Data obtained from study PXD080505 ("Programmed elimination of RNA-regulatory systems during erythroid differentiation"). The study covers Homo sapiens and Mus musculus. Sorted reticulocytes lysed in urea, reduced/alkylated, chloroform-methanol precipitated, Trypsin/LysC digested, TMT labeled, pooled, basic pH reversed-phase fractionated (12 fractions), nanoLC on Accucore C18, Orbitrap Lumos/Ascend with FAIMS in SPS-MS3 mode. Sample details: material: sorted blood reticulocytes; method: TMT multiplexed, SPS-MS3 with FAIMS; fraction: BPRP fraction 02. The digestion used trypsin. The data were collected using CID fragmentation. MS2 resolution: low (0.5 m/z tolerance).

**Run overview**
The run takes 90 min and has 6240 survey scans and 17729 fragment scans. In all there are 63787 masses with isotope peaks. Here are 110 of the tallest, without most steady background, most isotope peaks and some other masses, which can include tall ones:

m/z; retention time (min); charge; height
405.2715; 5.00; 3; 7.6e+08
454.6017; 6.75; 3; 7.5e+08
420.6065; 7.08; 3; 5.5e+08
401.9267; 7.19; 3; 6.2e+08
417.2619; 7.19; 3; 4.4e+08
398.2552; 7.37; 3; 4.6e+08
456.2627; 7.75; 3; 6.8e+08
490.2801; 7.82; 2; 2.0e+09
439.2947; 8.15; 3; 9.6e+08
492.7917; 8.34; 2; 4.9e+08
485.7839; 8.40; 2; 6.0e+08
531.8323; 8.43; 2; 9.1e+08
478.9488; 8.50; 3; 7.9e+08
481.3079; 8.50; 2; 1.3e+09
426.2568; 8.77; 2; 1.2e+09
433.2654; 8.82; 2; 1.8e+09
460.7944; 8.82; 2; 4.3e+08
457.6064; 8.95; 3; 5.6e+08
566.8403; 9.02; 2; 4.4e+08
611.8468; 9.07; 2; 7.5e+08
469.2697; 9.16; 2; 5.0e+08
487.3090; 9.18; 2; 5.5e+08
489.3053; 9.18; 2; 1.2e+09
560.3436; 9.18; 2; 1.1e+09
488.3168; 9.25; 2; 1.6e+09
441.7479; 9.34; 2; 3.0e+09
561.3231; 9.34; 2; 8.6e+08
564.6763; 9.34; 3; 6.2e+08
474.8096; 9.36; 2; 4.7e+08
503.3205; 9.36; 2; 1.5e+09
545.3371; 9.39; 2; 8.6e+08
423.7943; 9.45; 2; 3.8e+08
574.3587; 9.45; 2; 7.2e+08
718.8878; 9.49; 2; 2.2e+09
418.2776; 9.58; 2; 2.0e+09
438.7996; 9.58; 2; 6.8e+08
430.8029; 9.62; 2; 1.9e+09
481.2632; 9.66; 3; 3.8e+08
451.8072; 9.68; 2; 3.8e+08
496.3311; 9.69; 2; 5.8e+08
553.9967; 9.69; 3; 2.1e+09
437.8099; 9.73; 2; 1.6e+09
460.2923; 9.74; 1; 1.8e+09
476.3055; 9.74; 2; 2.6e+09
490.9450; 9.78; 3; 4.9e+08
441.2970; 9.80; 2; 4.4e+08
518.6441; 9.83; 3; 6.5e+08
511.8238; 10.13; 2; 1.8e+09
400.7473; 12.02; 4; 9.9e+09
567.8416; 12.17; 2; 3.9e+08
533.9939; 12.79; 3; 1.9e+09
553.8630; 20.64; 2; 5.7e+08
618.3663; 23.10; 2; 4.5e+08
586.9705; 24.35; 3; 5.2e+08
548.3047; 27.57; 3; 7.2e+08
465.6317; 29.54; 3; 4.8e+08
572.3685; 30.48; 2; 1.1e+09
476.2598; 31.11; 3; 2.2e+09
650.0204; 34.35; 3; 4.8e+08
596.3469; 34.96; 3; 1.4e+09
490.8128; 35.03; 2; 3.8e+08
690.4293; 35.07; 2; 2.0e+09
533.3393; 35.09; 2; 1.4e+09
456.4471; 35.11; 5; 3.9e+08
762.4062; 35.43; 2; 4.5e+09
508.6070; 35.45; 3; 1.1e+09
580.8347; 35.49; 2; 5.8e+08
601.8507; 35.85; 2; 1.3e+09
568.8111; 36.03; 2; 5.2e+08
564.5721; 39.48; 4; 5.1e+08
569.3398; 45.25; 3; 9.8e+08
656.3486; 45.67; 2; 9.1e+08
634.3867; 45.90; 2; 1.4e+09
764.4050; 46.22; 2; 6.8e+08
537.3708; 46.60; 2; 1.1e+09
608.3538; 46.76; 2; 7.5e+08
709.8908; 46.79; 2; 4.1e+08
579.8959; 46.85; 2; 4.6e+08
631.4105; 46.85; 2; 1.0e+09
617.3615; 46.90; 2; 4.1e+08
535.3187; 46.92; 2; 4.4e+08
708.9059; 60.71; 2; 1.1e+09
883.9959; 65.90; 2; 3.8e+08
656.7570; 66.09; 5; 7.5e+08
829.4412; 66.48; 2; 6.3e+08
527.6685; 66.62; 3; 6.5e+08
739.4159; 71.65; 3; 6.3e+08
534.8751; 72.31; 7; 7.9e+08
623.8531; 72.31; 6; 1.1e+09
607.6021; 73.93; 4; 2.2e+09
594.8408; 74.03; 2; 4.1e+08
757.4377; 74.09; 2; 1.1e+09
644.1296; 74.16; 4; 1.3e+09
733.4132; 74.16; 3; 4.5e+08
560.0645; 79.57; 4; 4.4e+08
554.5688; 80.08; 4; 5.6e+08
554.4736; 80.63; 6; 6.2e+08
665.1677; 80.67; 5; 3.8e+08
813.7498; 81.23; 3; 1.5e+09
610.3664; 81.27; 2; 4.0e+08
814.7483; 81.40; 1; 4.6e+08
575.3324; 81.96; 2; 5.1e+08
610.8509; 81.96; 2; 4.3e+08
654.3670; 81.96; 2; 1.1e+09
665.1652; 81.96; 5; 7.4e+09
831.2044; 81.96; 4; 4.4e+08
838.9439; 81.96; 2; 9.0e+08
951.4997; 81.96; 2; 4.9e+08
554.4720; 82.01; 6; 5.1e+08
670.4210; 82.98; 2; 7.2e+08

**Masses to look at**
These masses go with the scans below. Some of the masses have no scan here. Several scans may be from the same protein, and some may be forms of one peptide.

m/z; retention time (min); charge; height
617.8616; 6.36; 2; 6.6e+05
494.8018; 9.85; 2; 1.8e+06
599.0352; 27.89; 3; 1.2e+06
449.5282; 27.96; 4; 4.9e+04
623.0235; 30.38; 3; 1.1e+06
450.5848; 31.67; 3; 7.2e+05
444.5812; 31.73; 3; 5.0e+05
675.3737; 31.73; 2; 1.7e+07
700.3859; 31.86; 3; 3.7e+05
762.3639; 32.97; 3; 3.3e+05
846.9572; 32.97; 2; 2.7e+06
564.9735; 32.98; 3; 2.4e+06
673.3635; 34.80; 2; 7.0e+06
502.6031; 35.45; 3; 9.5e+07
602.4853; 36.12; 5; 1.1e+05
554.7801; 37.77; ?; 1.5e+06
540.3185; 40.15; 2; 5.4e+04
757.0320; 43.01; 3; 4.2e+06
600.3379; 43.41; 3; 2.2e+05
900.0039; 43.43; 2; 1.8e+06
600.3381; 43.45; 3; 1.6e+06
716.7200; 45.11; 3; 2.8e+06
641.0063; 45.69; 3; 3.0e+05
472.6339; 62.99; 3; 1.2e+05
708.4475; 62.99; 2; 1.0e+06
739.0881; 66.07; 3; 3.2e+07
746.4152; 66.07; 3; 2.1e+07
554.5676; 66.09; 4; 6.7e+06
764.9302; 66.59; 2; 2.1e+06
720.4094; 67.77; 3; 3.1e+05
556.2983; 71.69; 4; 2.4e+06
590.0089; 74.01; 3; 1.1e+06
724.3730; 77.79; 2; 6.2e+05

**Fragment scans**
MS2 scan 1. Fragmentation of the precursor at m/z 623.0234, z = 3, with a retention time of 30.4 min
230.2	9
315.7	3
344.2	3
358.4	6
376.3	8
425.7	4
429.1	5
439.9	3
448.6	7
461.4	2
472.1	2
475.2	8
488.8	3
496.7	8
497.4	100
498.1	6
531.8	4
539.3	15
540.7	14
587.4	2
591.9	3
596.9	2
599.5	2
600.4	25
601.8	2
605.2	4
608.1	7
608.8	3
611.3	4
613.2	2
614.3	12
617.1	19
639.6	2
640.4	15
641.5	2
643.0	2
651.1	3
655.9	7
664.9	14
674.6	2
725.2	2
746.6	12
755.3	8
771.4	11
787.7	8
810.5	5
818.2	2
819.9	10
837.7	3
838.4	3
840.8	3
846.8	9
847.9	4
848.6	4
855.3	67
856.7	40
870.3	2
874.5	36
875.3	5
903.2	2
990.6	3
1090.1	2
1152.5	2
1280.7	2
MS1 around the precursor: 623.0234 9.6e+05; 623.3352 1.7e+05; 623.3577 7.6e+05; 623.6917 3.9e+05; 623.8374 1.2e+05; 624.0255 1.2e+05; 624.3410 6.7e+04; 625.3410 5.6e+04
Interpreted peaks:
376.3: y1 +K(+229.16)
539.3: y2 +Y
640.4: y3 +T
874.5: y5 +SF
1152.5: y7 +YD
1280.7: y8 +Q
587.4: b1 +(+229.16)-K(+229.16)
439.9: b3^2 +QY
497.4: b4^2 +D
540.7: b5^2 +S
614.3: b6^2 +F
664.9: b7^2 +T
746.6: b8^2 +Y
617.1: p-H2O^3
641.5: y3+i
875.3: y5+i
Candidates, best first:
#1 (+229.16)-K(+229.16)QYDSFTYK(+229.16) (confidence 99%)
Protein: Transmembrane emp24 domain-containing protein 3 (Tmed3, Q78IS1)

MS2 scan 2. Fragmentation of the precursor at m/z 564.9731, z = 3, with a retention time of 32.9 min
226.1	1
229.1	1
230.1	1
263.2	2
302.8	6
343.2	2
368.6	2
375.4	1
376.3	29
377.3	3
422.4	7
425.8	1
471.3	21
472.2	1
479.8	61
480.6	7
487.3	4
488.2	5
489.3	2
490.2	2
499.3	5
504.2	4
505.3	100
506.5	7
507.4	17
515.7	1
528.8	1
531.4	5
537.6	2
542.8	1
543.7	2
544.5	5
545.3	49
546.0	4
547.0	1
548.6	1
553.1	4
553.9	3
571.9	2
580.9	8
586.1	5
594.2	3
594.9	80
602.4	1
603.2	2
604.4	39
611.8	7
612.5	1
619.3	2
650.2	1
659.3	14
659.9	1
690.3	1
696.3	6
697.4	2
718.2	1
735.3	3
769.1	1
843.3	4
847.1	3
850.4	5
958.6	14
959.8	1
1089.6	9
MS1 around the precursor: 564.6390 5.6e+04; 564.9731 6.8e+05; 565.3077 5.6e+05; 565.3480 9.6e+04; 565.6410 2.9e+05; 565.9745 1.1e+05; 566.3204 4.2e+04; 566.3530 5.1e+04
Interpreted peaks:
376.3: y1 +K(+229.16)
505.3: y2 +E
604.4: y3 +V
302.8: y3^2
735.3: y4 +M
850.4: y5 +D
499.3: y6^2 +M(+15.99)
611.8: y8^2 +PQ
343.2: b1 +(+229.16)-I
471.3: b2 +Q
696.3: b4 +PQ
843.3: b5 +M(+15.99)
422.4: b5^2
958.6: b6 +D
479.8: b6^2
1089.6: b7 +M
545.3: b7^2
594.9: b8^2 +V
659.3: b9^2 +E
487.3: y2-H2O
488.2: y2-NH3
377.3: y1+i
472.2: b2+i
489.3: y2-NH3+i
506.5: y2+i
697.4: b4+i
Candidates, best first:
#1 (+229.16)-IQPQM(+15.99)DMVEK(+229.16) (confidence 99%)
Protein: Ketosamine-3-kinase (Fn3krp, Q8K274)

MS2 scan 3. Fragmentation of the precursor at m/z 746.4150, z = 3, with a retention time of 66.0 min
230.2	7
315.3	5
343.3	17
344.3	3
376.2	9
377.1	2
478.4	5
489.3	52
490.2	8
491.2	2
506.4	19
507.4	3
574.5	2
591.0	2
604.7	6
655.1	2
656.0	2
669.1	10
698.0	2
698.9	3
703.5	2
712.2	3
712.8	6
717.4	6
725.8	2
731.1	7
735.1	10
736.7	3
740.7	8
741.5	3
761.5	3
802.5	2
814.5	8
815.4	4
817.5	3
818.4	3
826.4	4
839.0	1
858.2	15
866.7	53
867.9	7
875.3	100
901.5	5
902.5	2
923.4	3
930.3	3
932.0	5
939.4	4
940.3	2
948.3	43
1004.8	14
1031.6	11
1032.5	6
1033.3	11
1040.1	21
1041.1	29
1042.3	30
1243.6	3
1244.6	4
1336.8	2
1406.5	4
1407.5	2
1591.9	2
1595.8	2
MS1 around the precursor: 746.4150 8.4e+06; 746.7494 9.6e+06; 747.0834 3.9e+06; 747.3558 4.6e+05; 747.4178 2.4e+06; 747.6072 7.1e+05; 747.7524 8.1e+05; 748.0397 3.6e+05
Interpreted peaks: -
Candidates, best first: not identified

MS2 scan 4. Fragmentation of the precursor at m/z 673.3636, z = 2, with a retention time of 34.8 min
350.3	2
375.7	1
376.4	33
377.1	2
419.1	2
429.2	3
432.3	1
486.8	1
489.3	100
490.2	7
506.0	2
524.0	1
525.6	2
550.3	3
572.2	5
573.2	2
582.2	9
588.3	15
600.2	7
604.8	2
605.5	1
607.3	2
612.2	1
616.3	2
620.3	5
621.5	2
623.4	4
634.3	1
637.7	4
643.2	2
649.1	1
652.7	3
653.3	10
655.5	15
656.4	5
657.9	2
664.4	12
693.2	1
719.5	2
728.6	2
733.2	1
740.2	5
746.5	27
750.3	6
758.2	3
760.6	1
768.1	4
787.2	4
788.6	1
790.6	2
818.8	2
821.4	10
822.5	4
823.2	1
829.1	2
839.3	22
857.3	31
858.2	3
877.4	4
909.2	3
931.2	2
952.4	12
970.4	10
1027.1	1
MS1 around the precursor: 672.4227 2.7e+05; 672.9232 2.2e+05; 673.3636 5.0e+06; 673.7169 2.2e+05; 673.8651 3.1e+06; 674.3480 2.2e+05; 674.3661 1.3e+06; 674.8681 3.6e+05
Interpreted peaks:
376.4: y1 +K(+229.16)
489.3: y2 +I
588.3: y3 +V
746.5: y5 +AS
600.2: b5
758.2: b7 +AS
857.3: b8 +V
970.4: b9 +I
582.2: b5-H2O
653.3: b6-H2O
740.2: b7-H2O
839.3: b8-H2O
952.4: b9-H2O
572.2: a5
643.2: a6
664.4: p-H2O^2
490.2: y2+i
858.2: b8+i
Candidates, best first:
#1 FSDSYASVIK(+229.16) (confidence 99%)
Protein: CTP synthase 1 (Ctps1, P70698)

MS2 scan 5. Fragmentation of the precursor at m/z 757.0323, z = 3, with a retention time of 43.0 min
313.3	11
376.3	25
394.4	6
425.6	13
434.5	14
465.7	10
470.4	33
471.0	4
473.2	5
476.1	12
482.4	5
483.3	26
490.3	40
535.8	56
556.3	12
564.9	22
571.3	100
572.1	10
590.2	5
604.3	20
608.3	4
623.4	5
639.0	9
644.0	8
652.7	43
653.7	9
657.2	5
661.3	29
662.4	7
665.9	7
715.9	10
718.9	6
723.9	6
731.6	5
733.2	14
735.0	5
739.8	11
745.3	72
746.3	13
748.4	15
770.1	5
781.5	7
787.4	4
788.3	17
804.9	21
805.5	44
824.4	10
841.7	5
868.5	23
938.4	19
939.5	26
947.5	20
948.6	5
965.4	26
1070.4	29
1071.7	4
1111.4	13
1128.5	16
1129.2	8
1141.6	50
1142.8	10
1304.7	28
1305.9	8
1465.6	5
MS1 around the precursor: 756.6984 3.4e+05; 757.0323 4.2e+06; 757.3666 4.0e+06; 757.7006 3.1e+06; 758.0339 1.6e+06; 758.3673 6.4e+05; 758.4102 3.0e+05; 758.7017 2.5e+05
Interpreted peaks:
376.3: y1 +K(+229.16)
490.3: y2 +N
604.3: y3 +N
661.3: y4 +G
748.4: y5 +S
805.5: y6 +G
965.4: y7 +C(+57.02)
483.3: y7^2
1128.5: y8 +Y
564.9: y8^2
665.9: y10^2 +MA
868.5: b6
939.5: b7 +A
470.4: b7^2
1070.4: b8 +M
535.8: b8^2
1141.6: b9 +A
571.3: b9^2
1304.7: b10 +Y
652.7: b10^2
733.2: b11^2 +C(+57.02)
804.9: b13^2 +GS
787.4: y6-H2O
644.0: b10-H2O^2
723.9: b11-H2O^2
824.4: b14-H2O^2
938.4: b16-H2O^2
947.5: b16^2 or y7-H2O
662.4: y4+i
1142.8: b9+i
Candidates, best first:
#1 (+229.16)-SGMYTVAMAYC(+57.02)GSGNNK(+229.16) (confidence 99%)
Protein: 26S proteasome non-ATPase regulatory subunit 1 (Psmd1, Q3TXS7)

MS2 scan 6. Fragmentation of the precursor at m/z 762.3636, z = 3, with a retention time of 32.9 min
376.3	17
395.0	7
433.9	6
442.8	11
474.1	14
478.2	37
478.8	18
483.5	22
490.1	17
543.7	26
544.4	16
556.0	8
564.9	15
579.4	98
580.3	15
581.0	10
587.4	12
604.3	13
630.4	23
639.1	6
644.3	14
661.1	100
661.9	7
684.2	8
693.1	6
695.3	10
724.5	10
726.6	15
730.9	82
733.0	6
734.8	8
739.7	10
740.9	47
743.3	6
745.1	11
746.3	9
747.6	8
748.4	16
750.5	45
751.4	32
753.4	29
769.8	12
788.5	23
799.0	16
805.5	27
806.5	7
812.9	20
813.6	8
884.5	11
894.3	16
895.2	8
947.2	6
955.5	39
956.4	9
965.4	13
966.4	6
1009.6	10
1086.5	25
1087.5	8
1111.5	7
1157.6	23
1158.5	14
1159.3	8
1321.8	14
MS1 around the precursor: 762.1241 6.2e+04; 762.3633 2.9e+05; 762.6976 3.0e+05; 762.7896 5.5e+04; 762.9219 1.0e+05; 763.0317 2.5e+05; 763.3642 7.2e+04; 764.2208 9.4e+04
Compared with scan 5, this peptide measures about 15.99 Da heavier. Recurring here: scan 5's y1, y3, y5, y6, y7 and y8^2. Moved by the same mass, divided by the ion's charge: that scan's b6 to 884.5, b7^2 to 478.2, b8 to 1086.5, b8^2 to 543.7, b9 to 1157.6.
Interpreted peaks:
376.3: y1 +K(+229.16)
604.3: y3 +NN
748.4: y5 +SG
805.5: y6 +G
965.4: y7 +C(+57.02)
564.9: y8^2 +Y
750.5: y12^2
884.5: b6
478.2: b7^2 +A
1086.5: b8 +M
543.7: b8^2
1157.6: b9 +A
579.4: b9^2
661.1: b10^2 +Y
740.9: b11^2 +C(+57.02)
769.8: b12^2 +G
812.9: b13^2 +S
644.3: y4-NH3
1111.5: y8-NH3
556.0: y8-H2O^2
955.5: b7 or b16^2
806.5: y6+i
966.4: y7+i
1087.5: b8+i
1158.5: b9+i
Candidates, best first:
#1 (+229.16)-SGM(+15.99)YTVAMAYC(+57.02)GSGNNK(+229.16) (confidence 98%)
Protein: 26S proteasome non-ATPase regulatory subunit 1 (Psmd1, Q3TXS7)

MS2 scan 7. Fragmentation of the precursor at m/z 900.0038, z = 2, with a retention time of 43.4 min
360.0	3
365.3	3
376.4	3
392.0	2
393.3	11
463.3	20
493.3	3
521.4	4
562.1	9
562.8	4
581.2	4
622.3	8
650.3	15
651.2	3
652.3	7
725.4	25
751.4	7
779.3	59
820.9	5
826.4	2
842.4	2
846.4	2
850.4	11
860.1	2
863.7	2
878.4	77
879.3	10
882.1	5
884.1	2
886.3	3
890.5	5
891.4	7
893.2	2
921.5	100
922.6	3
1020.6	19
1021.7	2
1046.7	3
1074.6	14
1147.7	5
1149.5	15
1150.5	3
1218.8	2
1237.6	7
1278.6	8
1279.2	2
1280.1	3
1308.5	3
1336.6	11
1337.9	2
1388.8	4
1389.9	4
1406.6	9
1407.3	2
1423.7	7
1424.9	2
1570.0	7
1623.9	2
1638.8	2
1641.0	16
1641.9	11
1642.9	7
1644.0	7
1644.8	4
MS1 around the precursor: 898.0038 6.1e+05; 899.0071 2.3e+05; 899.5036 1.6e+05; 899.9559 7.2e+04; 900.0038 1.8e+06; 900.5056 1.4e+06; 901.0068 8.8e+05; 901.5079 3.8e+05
Interpreted peaks:
376.4: y1 +K(+229.16)
463.3: y2 +S
562.1: y3 +V
725.4: y4 +Y
921.5: y6 +PV
1020.6: y7 +V
1149.5: y8 +E
1278.6: y9 +E
393.3: b1 +(+229.16)-Y
521.4: b2 +Q
650.3: b3 +E
779.3: b4 +E
878.4: b5 +V
1074.6: b7 +PV
1237.6: b8 +Y
1336.6: b9 +V
1423.7: b10 +S
1388.8: y10-H2O
365.3: a1
493.3: a2
622.3: a3
751.4: a4
850.4: a5
1406.6: b10-NH3 or y10
651.2: b3+i
879.3: b5+i
922.6: y6+i
1021.7: y7+i
1150.5: y8+i
1389.9: y10-H2O+i
1424.9: b10+i
Candidates, best first:
#1 (+229.16)-YQEEVPVYVSK(+229.16) (confidence 99%)
Protein: Centromere/kinetochore protein zw10 homolog (Zw10, O54692)

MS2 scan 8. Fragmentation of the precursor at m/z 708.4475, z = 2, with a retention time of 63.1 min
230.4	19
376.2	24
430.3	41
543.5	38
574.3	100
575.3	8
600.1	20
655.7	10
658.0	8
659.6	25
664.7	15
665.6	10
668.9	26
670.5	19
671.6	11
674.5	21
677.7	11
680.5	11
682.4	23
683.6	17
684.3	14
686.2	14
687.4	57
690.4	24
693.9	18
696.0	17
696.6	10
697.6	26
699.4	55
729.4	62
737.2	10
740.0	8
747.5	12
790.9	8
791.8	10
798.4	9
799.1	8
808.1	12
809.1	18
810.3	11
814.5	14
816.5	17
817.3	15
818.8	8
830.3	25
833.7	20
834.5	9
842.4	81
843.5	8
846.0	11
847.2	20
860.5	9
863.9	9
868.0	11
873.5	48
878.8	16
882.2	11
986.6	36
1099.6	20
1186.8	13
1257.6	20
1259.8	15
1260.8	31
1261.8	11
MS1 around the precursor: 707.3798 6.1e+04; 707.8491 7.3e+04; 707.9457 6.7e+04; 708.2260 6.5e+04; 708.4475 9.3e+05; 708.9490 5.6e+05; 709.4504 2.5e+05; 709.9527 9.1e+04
Interpreted peaks:
376.2: y1 +K(+229.16)
574.3: y3 +PT
687.4: y4 +L
816.5: y5 +E
873.5: y6 +G
986.6: y7 +L
1099.6: y8 +I
430.3: b2 +(+229.16)-SI
543.5: b3 +L
729.4: b5 +GE
842.4: b6 +L
814.5: a6
699.4: p-H2O^2
575.3: y3+i
843.5: b6+i
Candidates, best first:
#1 (+229.16)-SILGELPTK(+229.16) (confidence 99%)
Protein: Centromere/kinetochore protein zw10 homolog (Zw10, O54692)

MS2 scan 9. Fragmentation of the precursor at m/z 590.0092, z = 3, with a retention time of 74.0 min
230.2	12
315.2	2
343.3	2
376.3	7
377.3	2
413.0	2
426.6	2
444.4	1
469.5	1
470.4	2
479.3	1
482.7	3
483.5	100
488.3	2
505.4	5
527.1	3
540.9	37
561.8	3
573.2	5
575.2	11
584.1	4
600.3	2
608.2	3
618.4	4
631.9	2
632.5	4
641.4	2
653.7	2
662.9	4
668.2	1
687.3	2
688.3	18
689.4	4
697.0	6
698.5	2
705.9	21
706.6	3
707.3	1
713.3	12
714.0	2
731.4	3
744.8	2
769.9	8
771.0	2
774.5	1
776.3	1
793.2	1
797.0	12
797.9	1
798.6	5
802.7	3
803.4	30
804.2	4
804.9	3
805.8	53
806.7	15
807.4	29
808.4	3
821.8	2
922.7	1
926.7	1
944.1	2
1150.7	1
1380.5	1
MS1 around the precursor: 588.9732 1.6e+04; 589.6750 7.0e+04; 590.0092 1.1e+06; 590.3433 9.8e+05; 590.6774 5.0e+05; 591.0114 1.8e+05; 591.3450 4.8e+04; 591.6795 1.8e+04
Interpreted peaks:
376.3: y1 +K(+229.16)
505.4: y2 +E
618.4: y3 +L
731.4: y4 +L
540.9: y7^2 +D(+21.98)LV
662.9: y9^2 +ED
713.3: y10^2 +T
573.2: b3 +(+229.16)-LTE
688.3: b4 +D
632.5: b9^2
697.0: b10^2 +E
807.4: b5-H2O
315.2: a1
584.1: p-H2O^3
377.3: y1+i
689.4: b4+i
808.4: b5-H2O+i
Candidates, best first:
#1 (+229.16)-LTEDDLVLLEK(+229.16) + a sodium ion in place of a proton (+21.982 Da) (site open) (confidence 90%)
Protein: Phospholipase A-2-activating protein (Plaa, P27612)

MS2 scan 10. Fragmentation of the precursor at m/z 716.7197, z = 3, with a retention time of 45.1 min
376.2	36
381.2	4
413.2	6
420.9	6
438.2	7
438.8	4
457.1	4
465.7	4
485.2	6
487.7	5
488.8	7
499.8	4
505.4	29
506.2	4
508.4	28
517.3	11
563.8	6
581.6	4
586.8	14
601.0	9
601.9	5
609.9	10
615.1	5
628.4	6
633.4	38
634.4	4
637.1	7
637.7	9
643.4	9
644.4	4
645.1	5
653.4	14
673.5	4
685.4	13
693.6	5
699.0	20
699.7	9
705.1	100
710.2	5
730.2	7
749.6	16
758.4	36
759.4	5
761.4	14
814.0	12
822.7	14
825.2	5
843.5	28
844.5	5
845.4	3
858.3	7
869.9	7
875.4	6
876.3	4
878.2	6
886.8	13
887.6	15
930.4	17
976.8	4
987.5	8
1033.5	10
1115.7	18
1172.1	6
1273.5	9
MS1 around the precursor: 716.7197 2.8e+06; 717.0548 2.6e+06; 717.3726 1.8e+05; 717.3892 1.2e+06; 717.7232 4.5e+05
Interpreted peaks:
376.2: y1 +K(+229.16)
505.4: y2 +E
633.4: y3 +Q
761.4: y4 +Q
381.2: y4^2
875.4: y5 +N
438.2: y5^2
488.8: y6^2 +T
1033.5: y7 +G
517.3: y7^2
609.9: y9^2 +GQ
653.4: y10^2 +S
643.4: b3 +(+229.16)-NLW
730.2: b4 +S
843.5: b5 +L
930.4: b6 +S
987.5: b7 +G
1115.7: b8 +Q
586.8: b9^2 +G
1273.5: b10 +T
637.7: b10^2
758.4: b12^2 +NQ
822.7: b13^2 +Q
886.8: b14^2 +E
508.4: y7-H2O^2
601.0: y9-H2O^2
628.4: b10-H2O^2
685.4: b11-H2O^2
749.6: b12-H2O^2
506.2: y2+i
634.4: y3+i
844.5: b5+i
876.3: y5+i
Candidates, best first:
#1 (+229.16)-NLWSLSGQGTNQQEK(+229.16) (confidence 99%)
Protein: Protein mono-ADP-ribosyltransferase PARP9 (Parp9, Q8CAS9)

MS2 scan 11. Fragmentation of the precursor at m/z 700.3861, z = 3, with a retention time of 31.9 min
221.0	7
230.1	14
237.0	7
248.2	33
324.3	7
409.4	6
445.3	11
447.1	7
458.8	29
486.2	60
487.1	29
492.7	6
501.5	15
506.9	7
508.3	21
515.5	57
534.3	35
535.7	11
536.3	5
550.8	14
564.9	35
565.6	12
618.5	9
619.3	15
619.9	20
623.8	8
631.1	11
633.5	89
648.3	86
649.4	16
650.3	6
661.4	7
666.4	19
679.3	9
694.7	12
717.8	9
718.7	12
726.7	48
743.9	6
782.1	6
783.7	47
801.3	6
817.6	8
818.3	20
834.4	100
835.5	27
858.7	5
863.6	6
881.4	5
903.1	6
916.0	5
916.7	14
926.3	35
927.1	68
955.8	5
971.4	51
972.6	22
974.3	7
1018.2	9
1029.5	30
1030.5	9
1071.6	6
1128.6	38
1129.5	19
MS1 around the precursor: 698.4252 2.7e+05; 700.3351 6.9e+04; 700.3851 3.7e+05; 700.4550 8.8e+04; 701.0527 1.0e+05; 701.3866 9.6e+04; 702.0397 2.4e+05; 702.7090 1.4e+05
Interpreted peaks:
534.3: y3 +SAK(+229.16)
648.3: y4 +N
834.4: y5 +W
971.4: y6 +H
486.2: y6^2
535.7: y7^2 +V
782.1: y11^2
666.4: b4
458.8: b6^2 +LH
1029.5: b7 +L
515.5: b7^2
1128.6: b8 +V
564.9: b8^2
633.5: b9^2 +H
726.7: b10^2 +W
783.7: b11^2 +N
694.7: p-H2O^3
649.4: y4+i
835.5: y5+i
1030.5: b7+i
1129.5: b8+i
Candidates, best first:
#1 (+229.16)-YSGELHLVHWNSAK(+229.16) (confidence 99%)
Protein: Carbonic anhydrase 1 (Ca1, P13634)

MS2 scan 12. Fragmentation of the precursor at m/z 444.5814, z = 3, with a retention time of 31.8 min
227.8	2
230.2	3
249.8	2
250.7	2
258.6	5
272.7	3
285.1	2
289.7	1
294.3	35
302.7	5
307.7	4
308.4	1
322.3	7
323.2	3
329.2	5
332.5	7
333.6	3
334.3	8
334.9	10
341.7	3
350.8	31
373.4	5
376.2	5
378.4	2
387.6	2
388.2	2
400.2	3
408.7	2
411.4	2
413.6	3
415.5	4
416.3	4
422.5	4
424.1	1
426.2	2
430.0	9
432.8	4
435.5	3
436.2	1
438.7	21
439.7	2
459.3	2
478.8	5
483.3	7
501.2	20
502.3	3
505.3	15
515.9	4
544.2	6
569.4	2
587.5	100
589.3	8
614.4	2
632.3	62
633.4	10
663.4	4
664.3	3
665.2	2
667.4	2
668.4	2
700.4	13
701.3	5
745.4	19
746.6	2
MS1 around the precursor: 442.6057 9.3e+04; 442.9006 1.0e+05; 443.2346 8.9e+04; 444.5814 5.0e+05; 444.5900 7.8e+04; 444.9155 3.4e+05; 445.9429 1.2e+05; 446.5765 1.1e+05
Interpreted peaks:
376.2: y3 +SNR
587.5: y6 +AT(-18.01)G
294.3: y6^2
700.4: y7 +L
350.8: y7^2
329.2: b1 +(+229.16)-V
400.2: b2 +A
501.2: b3 +T
632.3: b4 +M
745.4: b5 +L
438.7: p-H2O^3
633.4: b4+i
701.3: y7+i
746.6: b5+i
Candidates, best first:
#1 (+229.16)-VATMLAT(-18.01)GSNR (confidence 75%)
#2 (+229.16)-VATMLATGS(-18.01)NR (confidence 5%)
Localization is not certain.
Protein: Growth hormone-inducible transmembrane protein (Ghitm, Q91VC9)

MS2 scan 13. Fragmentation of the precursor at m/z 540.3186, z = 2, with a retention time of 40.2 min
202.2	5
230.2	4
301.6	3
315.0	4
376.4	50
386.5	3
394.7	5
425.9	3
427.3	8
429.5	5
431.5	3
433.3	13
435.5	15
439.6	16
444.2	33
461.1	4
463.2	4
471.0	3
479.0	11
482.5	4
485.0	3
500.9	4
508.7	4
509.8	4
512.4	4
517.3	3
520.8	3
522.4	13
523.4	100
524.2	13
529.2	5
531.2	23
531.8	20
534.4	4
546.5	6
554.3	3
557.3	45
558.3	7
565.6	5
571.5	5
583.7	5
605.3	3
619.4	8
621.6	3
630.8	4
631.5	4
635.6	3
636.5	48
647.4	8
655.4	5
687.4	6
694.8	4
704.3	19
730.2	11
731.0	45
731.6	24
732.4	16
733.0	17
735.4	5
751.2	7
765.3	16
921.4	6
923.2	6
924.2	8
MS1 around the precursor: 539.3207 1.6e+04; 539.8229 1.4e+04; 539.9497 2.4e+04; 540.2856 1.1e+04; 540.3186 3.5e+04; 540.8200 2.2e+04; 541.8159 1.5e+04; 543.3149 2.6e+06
Interpreted peaks:
376.4: y1 +K(+229.16)
523.4: y2 +F
636.5: y3 +L
439.6: y5^2 +LE
202.2: b2 +SN
444.2: b4 +LE
557.3: b5 +L
704.3: b6 +F
619.4: y3-NH3
531.2: p-H2O^2
524.2: y2+i
558.3: b5+i
Candidates, best first:
#1 SNLELFK(+229.16) (confidence 95%)
Protein: U2 snRNP-associated SURP motif-containing protein (U2surp, Q6NV83)

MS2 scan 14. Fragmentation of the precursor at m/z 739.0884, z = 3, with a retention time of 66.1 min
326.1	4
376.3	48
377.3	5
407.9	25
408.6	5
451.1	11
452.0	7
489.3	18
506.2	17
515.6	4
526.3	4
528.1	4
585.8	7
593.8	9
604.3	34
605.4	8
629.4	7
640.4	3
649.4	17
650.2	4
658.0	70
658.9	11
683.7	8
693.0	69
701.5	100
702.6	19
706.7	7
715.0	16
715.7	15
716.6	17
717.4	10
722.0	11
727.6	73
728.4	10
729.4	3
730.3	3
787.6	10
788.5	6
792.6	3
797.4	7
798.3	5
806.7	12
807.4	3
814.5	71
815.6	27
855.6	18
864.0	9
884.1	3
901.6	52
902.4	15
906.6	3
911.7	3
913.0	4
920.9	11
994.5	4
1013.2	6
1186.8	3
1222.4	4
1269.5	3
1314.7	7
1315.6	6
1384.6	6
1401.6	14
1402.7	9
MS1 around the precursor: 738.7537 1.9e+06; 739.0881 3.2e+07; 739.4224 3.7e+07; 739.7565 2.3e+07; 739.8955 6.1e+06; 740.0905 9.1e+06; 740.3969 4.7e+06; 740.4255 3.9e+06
Interpreted peaks:
376.3: y1 +K(+229.16)
489.3: y2 +I
604.3: y3 +D
814.5: y5 +PI
407.9: y5^2
629.4: y9^2
715.0: y11^2 +NG
807.4: y13^2 +IA
855.6: y14^2 +P
716.6: b4
787.6: b5 +A
593.8: b9^2
701.5: b11^2 +QS
864.0: b14^2 +PID
920.9: b15^2 +I
658.0: y10^2 or b10^2
901.6: y6 or b6
377.3: y1+i
605.4: y3+i
788.5: b5+i
815.6: y5+i
Candidates, best first:
#1 (+229.16)-LYPIANGNNQSPIDIK(+229.16) (confidence 99%)
Protein: Carbonic anhydrase 1 (Ca1, P13634)

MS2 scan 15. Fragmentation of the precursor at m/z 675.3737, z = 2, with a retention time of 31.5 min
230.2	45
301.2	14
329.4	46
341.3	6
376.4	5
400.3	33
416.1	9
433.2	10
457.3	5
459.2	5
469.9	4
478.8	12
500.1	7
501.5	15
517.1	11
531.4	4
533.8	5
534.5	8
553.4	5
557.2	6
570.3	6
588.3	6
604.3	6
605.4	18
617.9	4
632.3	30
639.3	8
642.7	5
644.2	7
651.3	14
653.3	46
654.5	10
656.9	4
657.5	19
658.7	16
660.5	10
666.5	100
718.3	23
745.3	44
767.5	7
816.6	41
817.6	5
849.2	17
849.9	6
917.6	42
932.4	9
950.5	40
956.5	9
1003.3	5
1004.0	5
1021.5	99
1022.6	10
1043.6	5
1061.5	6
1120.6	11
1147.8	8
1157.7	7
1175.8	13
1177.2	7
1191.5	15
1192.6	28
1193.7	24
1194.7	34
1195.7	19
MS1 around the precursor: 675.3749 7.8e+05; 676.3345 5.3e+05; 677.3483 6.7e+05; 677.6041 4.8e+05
Interpreted peaks:
376.4: y3 +SNR
433.2: y4 +G
605.4: y6 +AT
718.3: y7 +L
849.2: y8 +M
950.5: y9 +T
1021.5: y10 +A
329.4: b1 +(+229.16)-V
400.3: b2 +A
501.5: b3 +T
632.3: b4 +M
745.3: b5 +L
816.6: b6 +A
917.6: b7 +T
1061.5: b9 +GS
1175.8: b10 +N
588.3: y6-NH3
932.4: y9-H2O
956.5: b8-H2O
1043.6: b9-H2O
1157.7: b10-H2O
301.2: a1
604.3: a4
416.1: y4-NH3 or y8-H2O^2
666.5: p-H2O^2
817.6: b6+i
1022.6: y10+i
Candidates, best first:
#1 (+229.16)-VATMLATGSNR (confidence 99%)
Protein: Growth hormone-inducible transmembrane protein (Ghitm, Q91VC9)

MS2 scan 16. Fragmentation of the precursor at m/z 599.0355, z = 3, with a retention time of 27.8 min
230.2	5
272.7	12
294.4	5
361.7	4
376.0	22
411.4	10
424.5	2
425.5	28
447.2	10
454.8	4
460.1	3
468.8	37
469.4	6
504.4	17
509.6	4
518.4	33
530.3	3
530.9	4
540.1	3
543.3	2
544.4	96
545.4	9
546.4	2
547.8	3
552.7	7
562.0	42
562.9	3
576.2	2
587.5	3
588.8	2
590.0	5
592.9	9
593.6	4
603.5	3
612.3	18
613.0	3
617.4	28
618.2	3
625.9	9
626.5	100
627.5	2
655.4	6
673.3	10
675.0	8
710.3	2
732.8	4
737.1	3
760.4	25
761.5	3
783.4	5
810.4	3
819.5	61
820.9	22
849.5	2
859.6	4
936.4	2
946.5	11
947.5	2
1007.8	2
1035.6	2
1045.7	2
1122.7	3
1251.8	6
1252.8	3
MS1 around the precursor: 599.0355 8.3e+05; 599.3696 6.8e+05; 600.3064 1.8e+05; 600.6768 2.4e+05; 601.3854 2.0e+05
Interpreted peaks:
447.2: y2 +AK(+229.16)
544.4: y3 +P
272.7: y3^2
673.3: y4 +E
760.4: y5 +S
859.6: y6 +V
946.5: y7 +S
587.5: b1 +(+229.16)-K(+229.16)
376.0: b2^2 +Y
849.5: b3 +V
425.5: b3^2
468.8: b4^2 +S
1035.6: b5 +V
518.4: b5^2
1122.7: b6 +S
562.0: b6^2
1251.8: b7 +E
626.5: b7^2
675.0: b8^2 +P
655.4: y4-H2O
617.4: b7-H2O^2
592.9: p-H2O^3
545.4: y3+i
761.5: y5+i
947.5: y7+i
1252.8: b7+i
Candidates, best first:
#1 (+229.16)-K(+229.16)YVSVSEPAK(+229.16) (confidence 99%)
Protein: Phospholipase A-2-activating protein (Plaa, P27612)

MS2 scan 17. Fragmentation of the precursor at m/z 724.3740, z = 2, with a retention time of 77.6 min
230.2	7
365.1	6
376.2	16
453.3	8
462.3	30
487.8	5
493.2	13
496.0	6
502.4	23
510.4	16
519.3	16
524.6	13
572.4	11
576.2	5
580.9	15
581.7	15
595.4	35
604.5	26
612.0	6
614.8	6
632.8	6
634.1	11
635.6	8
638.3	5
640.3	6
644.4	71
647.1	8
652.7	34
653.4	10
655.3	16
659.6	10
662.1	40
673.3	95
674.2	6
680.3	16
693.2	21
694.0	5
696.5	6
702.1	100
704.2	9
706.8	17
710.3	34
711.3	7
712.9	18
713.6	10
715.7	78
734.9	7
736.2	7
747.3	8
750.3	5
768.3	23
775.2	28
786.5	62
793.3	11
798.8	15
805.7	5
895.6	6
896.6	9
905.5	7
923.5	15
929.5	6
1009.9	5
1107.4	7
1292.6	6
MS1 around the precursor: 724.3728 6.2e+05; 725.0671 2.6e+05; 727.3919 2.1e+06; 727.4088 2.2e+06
Interpreted peaks: -
Candidates, best first: unidentified

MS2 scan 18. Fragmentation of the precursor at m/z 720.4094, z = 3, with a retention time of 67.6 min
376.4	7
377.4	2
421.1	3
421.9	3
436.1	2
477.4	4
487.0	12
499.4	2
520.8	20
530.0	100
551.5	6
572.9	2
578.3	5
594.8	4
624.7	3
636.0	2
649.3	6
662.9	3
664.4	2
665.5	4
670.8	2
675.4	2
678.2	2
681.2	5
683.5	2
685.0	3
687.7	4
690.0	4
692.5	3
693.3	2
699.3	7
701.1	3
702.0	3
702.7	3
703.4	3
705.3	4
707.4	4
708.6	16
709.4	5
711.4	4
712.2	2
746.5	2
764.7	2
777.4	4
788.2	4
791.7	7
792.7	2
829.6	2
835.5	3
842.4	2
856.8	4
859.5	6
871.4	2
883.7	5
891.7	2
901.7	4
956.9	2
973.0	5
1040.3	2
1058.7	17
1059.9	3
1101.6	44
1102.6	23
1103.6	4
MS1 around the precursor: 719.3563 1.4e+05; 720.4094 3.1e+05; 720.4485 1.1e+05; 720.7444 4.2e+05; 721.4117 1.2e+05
Interpreted peaks:
376.4: y1 +K(+229.16)
477.4: y2 +T
578.3: y3 +T
649.3: y4 +A
777.4: y5 +Q
1058.7: y8 +PPS
530.0: y8^2
499.4: b3 +(+229.16)-IGV
746.5: b5 +C(+57.02)S
859.5: b6 +L
487.0: b7^2 +L
1101.6: b8 +E
520.8: y8-H2O^2
377.4: y1+i
1059.9: y8+i
1102.6: b8+i
Candidates, best first:
#1 (+229.16)-IGVC(+57.02)SLLEPPSQATTK(+229.16) (confidence 99%)
Protein: WD repeat-containing protein 81 (Wdr81, Q5ND34)

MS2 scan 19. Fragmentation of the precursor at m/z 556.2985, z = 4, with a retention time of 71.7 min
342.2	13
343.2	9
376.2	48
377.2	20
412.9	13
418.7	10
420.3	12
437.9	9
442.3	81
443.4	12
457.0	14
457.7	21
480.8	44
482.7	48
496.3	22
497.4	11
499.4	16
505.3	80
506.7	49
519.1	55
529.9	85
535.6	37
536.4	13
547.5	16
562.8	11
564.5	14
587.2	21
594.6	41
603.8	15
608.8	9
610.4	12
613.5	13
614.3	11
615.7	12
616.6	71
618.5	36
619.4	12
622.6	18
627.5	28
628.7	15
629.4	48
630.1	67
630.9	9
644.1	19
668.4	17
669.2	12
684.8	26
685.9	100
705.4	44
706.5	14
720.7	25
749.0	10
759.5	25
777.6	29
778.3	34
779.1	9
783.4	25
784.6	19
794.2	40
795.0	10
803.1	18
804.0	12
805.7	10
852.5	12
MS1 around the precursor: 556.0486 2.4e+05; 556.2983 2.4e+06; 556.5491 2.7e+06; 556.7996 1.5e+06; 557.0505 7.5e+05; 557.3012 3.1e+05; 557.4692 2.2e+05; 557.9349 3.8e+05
Interpreted peaks:
376.2: y1 +K(+229.16)
505.3: y2 +E
618.5: y3 +L
705.4: y4 +S
852.5: y5 +F
616.6: y8^2 +EHL
684.8: y9^2 +D(+21.98)
480.8: y10^3 +A
778.3: y11^2 +D
519.1: y11^3
442.3: b2 +(+229.16)-LV
668.4: b4 +PE
783.4: b5 +D
496.3: b7^2 +AD(+21.98)
629.4: b9^2 +EH
685.9: b10^2 +L
759.5: b11^2 +F
803.1: b12^2 +S
443.4: b2+i
619.4: y3+i
706.5: y4+i
Candidates, best first:
#1 (+229.16)-LVPEDADEHLFSLEK(+229.16), carrying a sodium ion in place of a proton (+21.982 Da) at an undetermined site (confidence 90%)
Protein: Putative glutathione-specific gamma-glutamylcyclotransferase 2 (Chac2, Q9CQG1)

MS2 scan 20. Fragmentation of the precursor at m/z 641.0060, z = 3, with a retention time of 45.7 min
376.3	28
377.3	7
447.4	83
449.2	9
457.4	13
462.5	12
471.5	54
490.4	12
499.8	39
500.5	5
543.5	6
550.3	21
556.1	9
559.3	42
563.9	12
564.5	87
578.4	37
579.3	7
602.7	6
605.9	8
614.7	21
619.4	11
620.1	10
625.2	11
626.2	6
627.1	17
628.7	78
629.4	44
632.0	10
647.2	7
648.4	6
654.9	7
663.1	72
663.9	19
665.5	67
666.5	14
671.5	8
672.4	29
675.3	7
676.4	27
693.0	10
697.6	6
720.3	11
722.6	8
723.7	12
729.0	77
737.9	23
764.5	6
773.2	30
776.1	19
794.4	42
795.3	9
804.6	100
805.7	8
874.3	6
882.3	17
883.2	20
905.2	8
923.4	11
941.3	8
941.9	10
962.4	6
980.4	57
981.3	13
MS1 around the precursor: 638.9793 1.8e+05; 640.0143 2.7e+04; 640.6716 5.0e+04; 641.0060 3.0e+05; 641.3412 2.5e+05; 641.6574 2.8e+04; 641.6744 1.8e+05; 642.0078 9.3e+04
Interpreted peaks:
376.3: y1 +K(+229.16)
447.4: y2 +A
578.4: y3 +M
665.5: y4 +S
794.4: y5 +E
559.3: y8^2 +HGE
377.3: b1 +(+229.16)-F
490.4: b2 +L
676.4: b3 +W
804.6: b4 +Q
471.5: b5^2 +H
499.8: b6^2 +G
564.5: b7^2 +E
628.7: b8^2 +E
672.4: b9^2 +S
737.9: b10^2 +M
729.0: b10-H2O^2
773.2: y11^2 or b11^2
579.3: y3+i
666.5: y4+i
795.3: y5+i
805.7: b4+i
Candidates, best first:
#1 (+229.16)-FLWQHGEESMAK(+229.16) (confidence 99%)
Protein: Transient receptor potential cation channel subfamily M member 7 (Trpm7, Q923J1)

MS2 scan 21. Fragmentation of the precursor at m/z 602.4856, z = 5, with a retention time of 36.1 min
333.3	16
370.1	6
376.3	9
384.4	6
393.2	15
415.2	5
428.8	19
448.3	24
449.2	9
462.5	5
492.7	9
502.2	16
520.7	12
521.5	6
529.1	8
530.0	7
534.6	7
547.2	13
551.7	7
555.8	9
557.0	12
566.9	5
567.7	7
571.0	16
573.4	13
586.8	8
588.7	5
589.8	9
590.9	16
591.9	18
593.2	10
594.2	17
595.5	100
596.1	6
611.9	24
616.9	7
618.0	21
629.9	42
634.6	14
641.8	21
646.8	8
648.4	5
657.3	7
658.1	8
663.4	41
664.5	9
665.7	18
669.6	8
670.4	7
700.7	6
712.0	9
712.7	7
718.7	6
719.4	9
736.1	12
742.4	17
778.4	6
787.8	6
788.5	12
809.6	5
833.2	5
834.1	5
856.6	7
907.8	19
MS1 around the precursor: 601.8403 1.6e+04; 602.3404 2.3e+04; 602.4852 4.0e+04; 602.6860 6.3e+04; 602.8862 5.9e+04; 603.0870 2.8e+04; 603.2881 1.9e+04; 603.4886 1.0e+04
Interpreted peaks:
333.3: y3 +GTR
448.3: y4 +D
547.2: y5 +V
648.4: y6 +T
669.6: y18^3
719.4: b4
856.6: b5 +H
428.8: b5^2
571.0: b7^2 +FH
907.8: b13^2
663.4: y18-H2O^3 or b8^2
449.2: y4+i
Candidates, best first:
#1 (+229.16)-LTQFHFHWGNSNDHGSEHTVDGTR (confidence 99%)
Protein: Carbonic anhydrase 1 (Ca1, P13634)

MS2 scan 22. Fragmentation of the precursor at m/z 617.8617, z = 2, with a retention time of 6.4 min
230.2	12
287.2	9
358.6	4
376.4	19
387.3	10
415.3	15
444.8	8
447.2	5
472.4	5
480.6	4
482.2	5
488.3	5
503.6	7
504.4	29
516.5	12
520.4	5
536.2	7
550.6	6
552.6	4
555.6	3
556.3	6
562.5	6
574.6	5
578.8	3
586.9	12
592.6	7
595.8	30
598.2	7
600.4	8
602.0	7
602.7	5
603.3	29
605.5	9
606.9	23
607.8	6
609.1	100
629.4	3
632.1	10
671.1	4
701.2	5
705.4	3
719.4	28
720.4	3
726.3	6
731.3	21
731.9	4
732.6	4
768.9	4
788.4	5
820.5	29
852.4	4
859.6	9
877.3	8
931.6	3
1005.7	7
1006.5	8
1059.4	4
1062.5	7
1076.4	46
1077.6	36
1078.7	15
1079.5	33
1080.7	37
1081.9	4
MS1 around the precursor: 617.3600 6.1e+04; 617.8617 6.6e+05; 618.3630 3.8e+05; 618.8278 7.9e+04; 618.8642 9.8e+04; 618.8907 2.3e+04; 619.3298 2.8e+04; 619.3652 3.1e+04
Interpreted peaks:
376.4: y1 +K(+229.16)
447.2: y2 +A
504.4: y3 +G
719.4: y5 +SQ
820.5: y6 +T
287.2: b1 +(+229.16)-G
415.3: b2 +Q
516.5: b3 +T
603.3: b4 +S
731.3: b5 +Q
788.4: b6 +G
859.6: b7 +A
931.6: y7-NH3
387.3: a2
488.3: a3
609.1: p-H2O^2
720.4: y5+i
Candidates, best first:
#1 (+229.16)-GQTSQGAK(+229.16) (confidence 99%)
Protein: Specifically androgen-regulated gene protein (Sarg, Q8BI29)

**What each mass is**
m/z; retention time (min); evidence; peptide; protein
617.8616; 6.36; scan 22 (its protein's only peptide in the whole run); (+229.16)-GQTSQGAK(+229.16); Sarg (rests on one peptide)
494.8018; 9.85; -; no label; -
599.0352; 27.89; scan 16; (+229.16)-K(+229.16)YVSVSEPAK(+229.16); Plaa
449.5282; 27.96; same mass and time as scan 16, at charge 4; (+229.16)-K(+229.16)YVSVSEPAK(+229.16); Plaa
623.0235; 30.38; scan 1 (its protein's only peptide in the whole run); (+229.16)-K(+229.16)QYDSFTYK(+229.16); Tmed3 (rests on one peptide)
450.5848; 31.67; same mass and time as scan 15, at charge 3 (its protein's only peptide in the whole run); (+229.16)-VATMLATGSNR; Ghitm (rests on one peptide)
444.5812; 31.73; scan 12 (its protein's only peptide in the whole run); (+229.16)-VATMLAT(-18.01)GSNR (site uncertain); Ghitm (rests on one peptide)
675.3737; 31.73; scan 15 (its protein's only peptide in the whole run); (+229.16)-VATMLATGSNR; Ghitm (rests on one peptide)
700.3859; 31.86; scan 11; (+229.16)-YSGELHLVHWNSAK(+229.16); Ca1
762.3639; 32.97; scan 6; (+229.16)-SGM(+15.99)YTVAMAYC(+57.02)GSGNNK(+229.16); Psmd1
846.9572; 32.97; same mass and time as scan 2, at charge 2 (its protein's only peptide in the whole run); (+229.16)-IQPQM(+15.99)DMVEK(+229.16); Fn3krp (rests on one peptide)
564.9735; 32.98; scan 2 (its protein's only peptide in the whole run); (+229.16)-IQPQM(+15.99)DMVEK(+229.16); Fn3krp (rests on one peptide)
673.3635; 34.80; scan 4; FSDSYASVIK(+229.16); Ctps1
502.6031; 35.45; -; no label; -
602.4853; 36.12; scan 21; (+229.16)-LTQFHFHWGNSNDHGSEHTVDGTR; Ca1
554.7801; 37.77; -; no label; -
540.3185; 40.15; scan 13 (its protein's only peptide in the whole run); SNLELFK(+229.16); U2surp (rests on one peptide)
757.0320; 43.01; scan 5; (+229.16)-SGMYTVAMAYC(+57.02)GSGNNK(+229.16); Psmd1
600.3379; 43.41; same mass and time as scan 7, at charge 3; (+229.16)-YQEEVPVYVSK(+229.16); Zw10
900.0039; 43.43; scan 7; (+229.16)-YQEEVPVYVSK(+229.16); Zw10
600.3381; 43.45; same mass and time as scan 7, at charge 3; (+229.16)-YQEEVPVYVSK(+229.16); Zw10
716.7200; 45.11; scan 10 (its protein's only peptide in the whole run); (+229.16)-NLWSLSGQGTNQQEK(+229.16); Parp9 (rests on one peptide)
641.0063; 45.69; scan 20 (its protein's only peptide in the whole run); (+229.16)-FLWQHGEESMAK(+229.16); Trpm7 (rests on one peptide)
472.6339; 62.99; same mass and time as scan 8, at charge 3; (+229.16)-SILGELPTK(+229.16); Zw10
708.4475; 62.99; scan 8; (+229.16)-SILGELPTK(+229.16); Zw10
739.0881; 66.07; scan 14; (+229.16)-LYPIANGNNQSPIDIK(+229.16); Ca1
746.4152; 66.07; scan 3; no label; -
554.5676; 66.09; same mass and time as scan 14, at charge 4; (+229.16)-LYPIANGNNQSPIDIK(+229.16); Ca1
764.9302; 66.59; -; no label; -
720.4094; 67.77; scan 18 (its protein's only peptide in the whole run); (+229.16)-IGVC(+57.02)SLLEPPSQATTK(+229.16); Wdr81 (rests on one peptide)
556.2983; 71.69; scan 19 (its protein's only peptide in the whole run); (+229.16)-LVPEDADEHLFSLEK(+229.16) with a sodium ion in place of a proton (+21.982 Da); the site is not settled; Chac2 (rests on one peptide)
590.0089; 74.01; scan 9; (+229.16)-LTEDDLVLLEK(+229.16) with a sodium ion in place of a proton (+21.982 Da); the site is not settled; Plaa
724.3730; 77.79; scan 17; no label; -

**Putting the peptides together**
- Scans 7 and 8: 2 peptides of Centromere/kinetochore protein zw10 homolog (Zw10, O54692). These scans cover residues 232-240 and 709-719 of its 779 residues.
- Scans 9 and 16: 2 peptides of Phospholipase A-2-activating protein (Plaa, P27612). These scans cover residues 568-578 and 773-782 of its 794 residues.
- Scans 11, 14 and 21: 3 peptides of Carbonic anhydrase 1 (Ca1, P13634). These scans cover residues 20-35 and 91-128 of its 261 residues.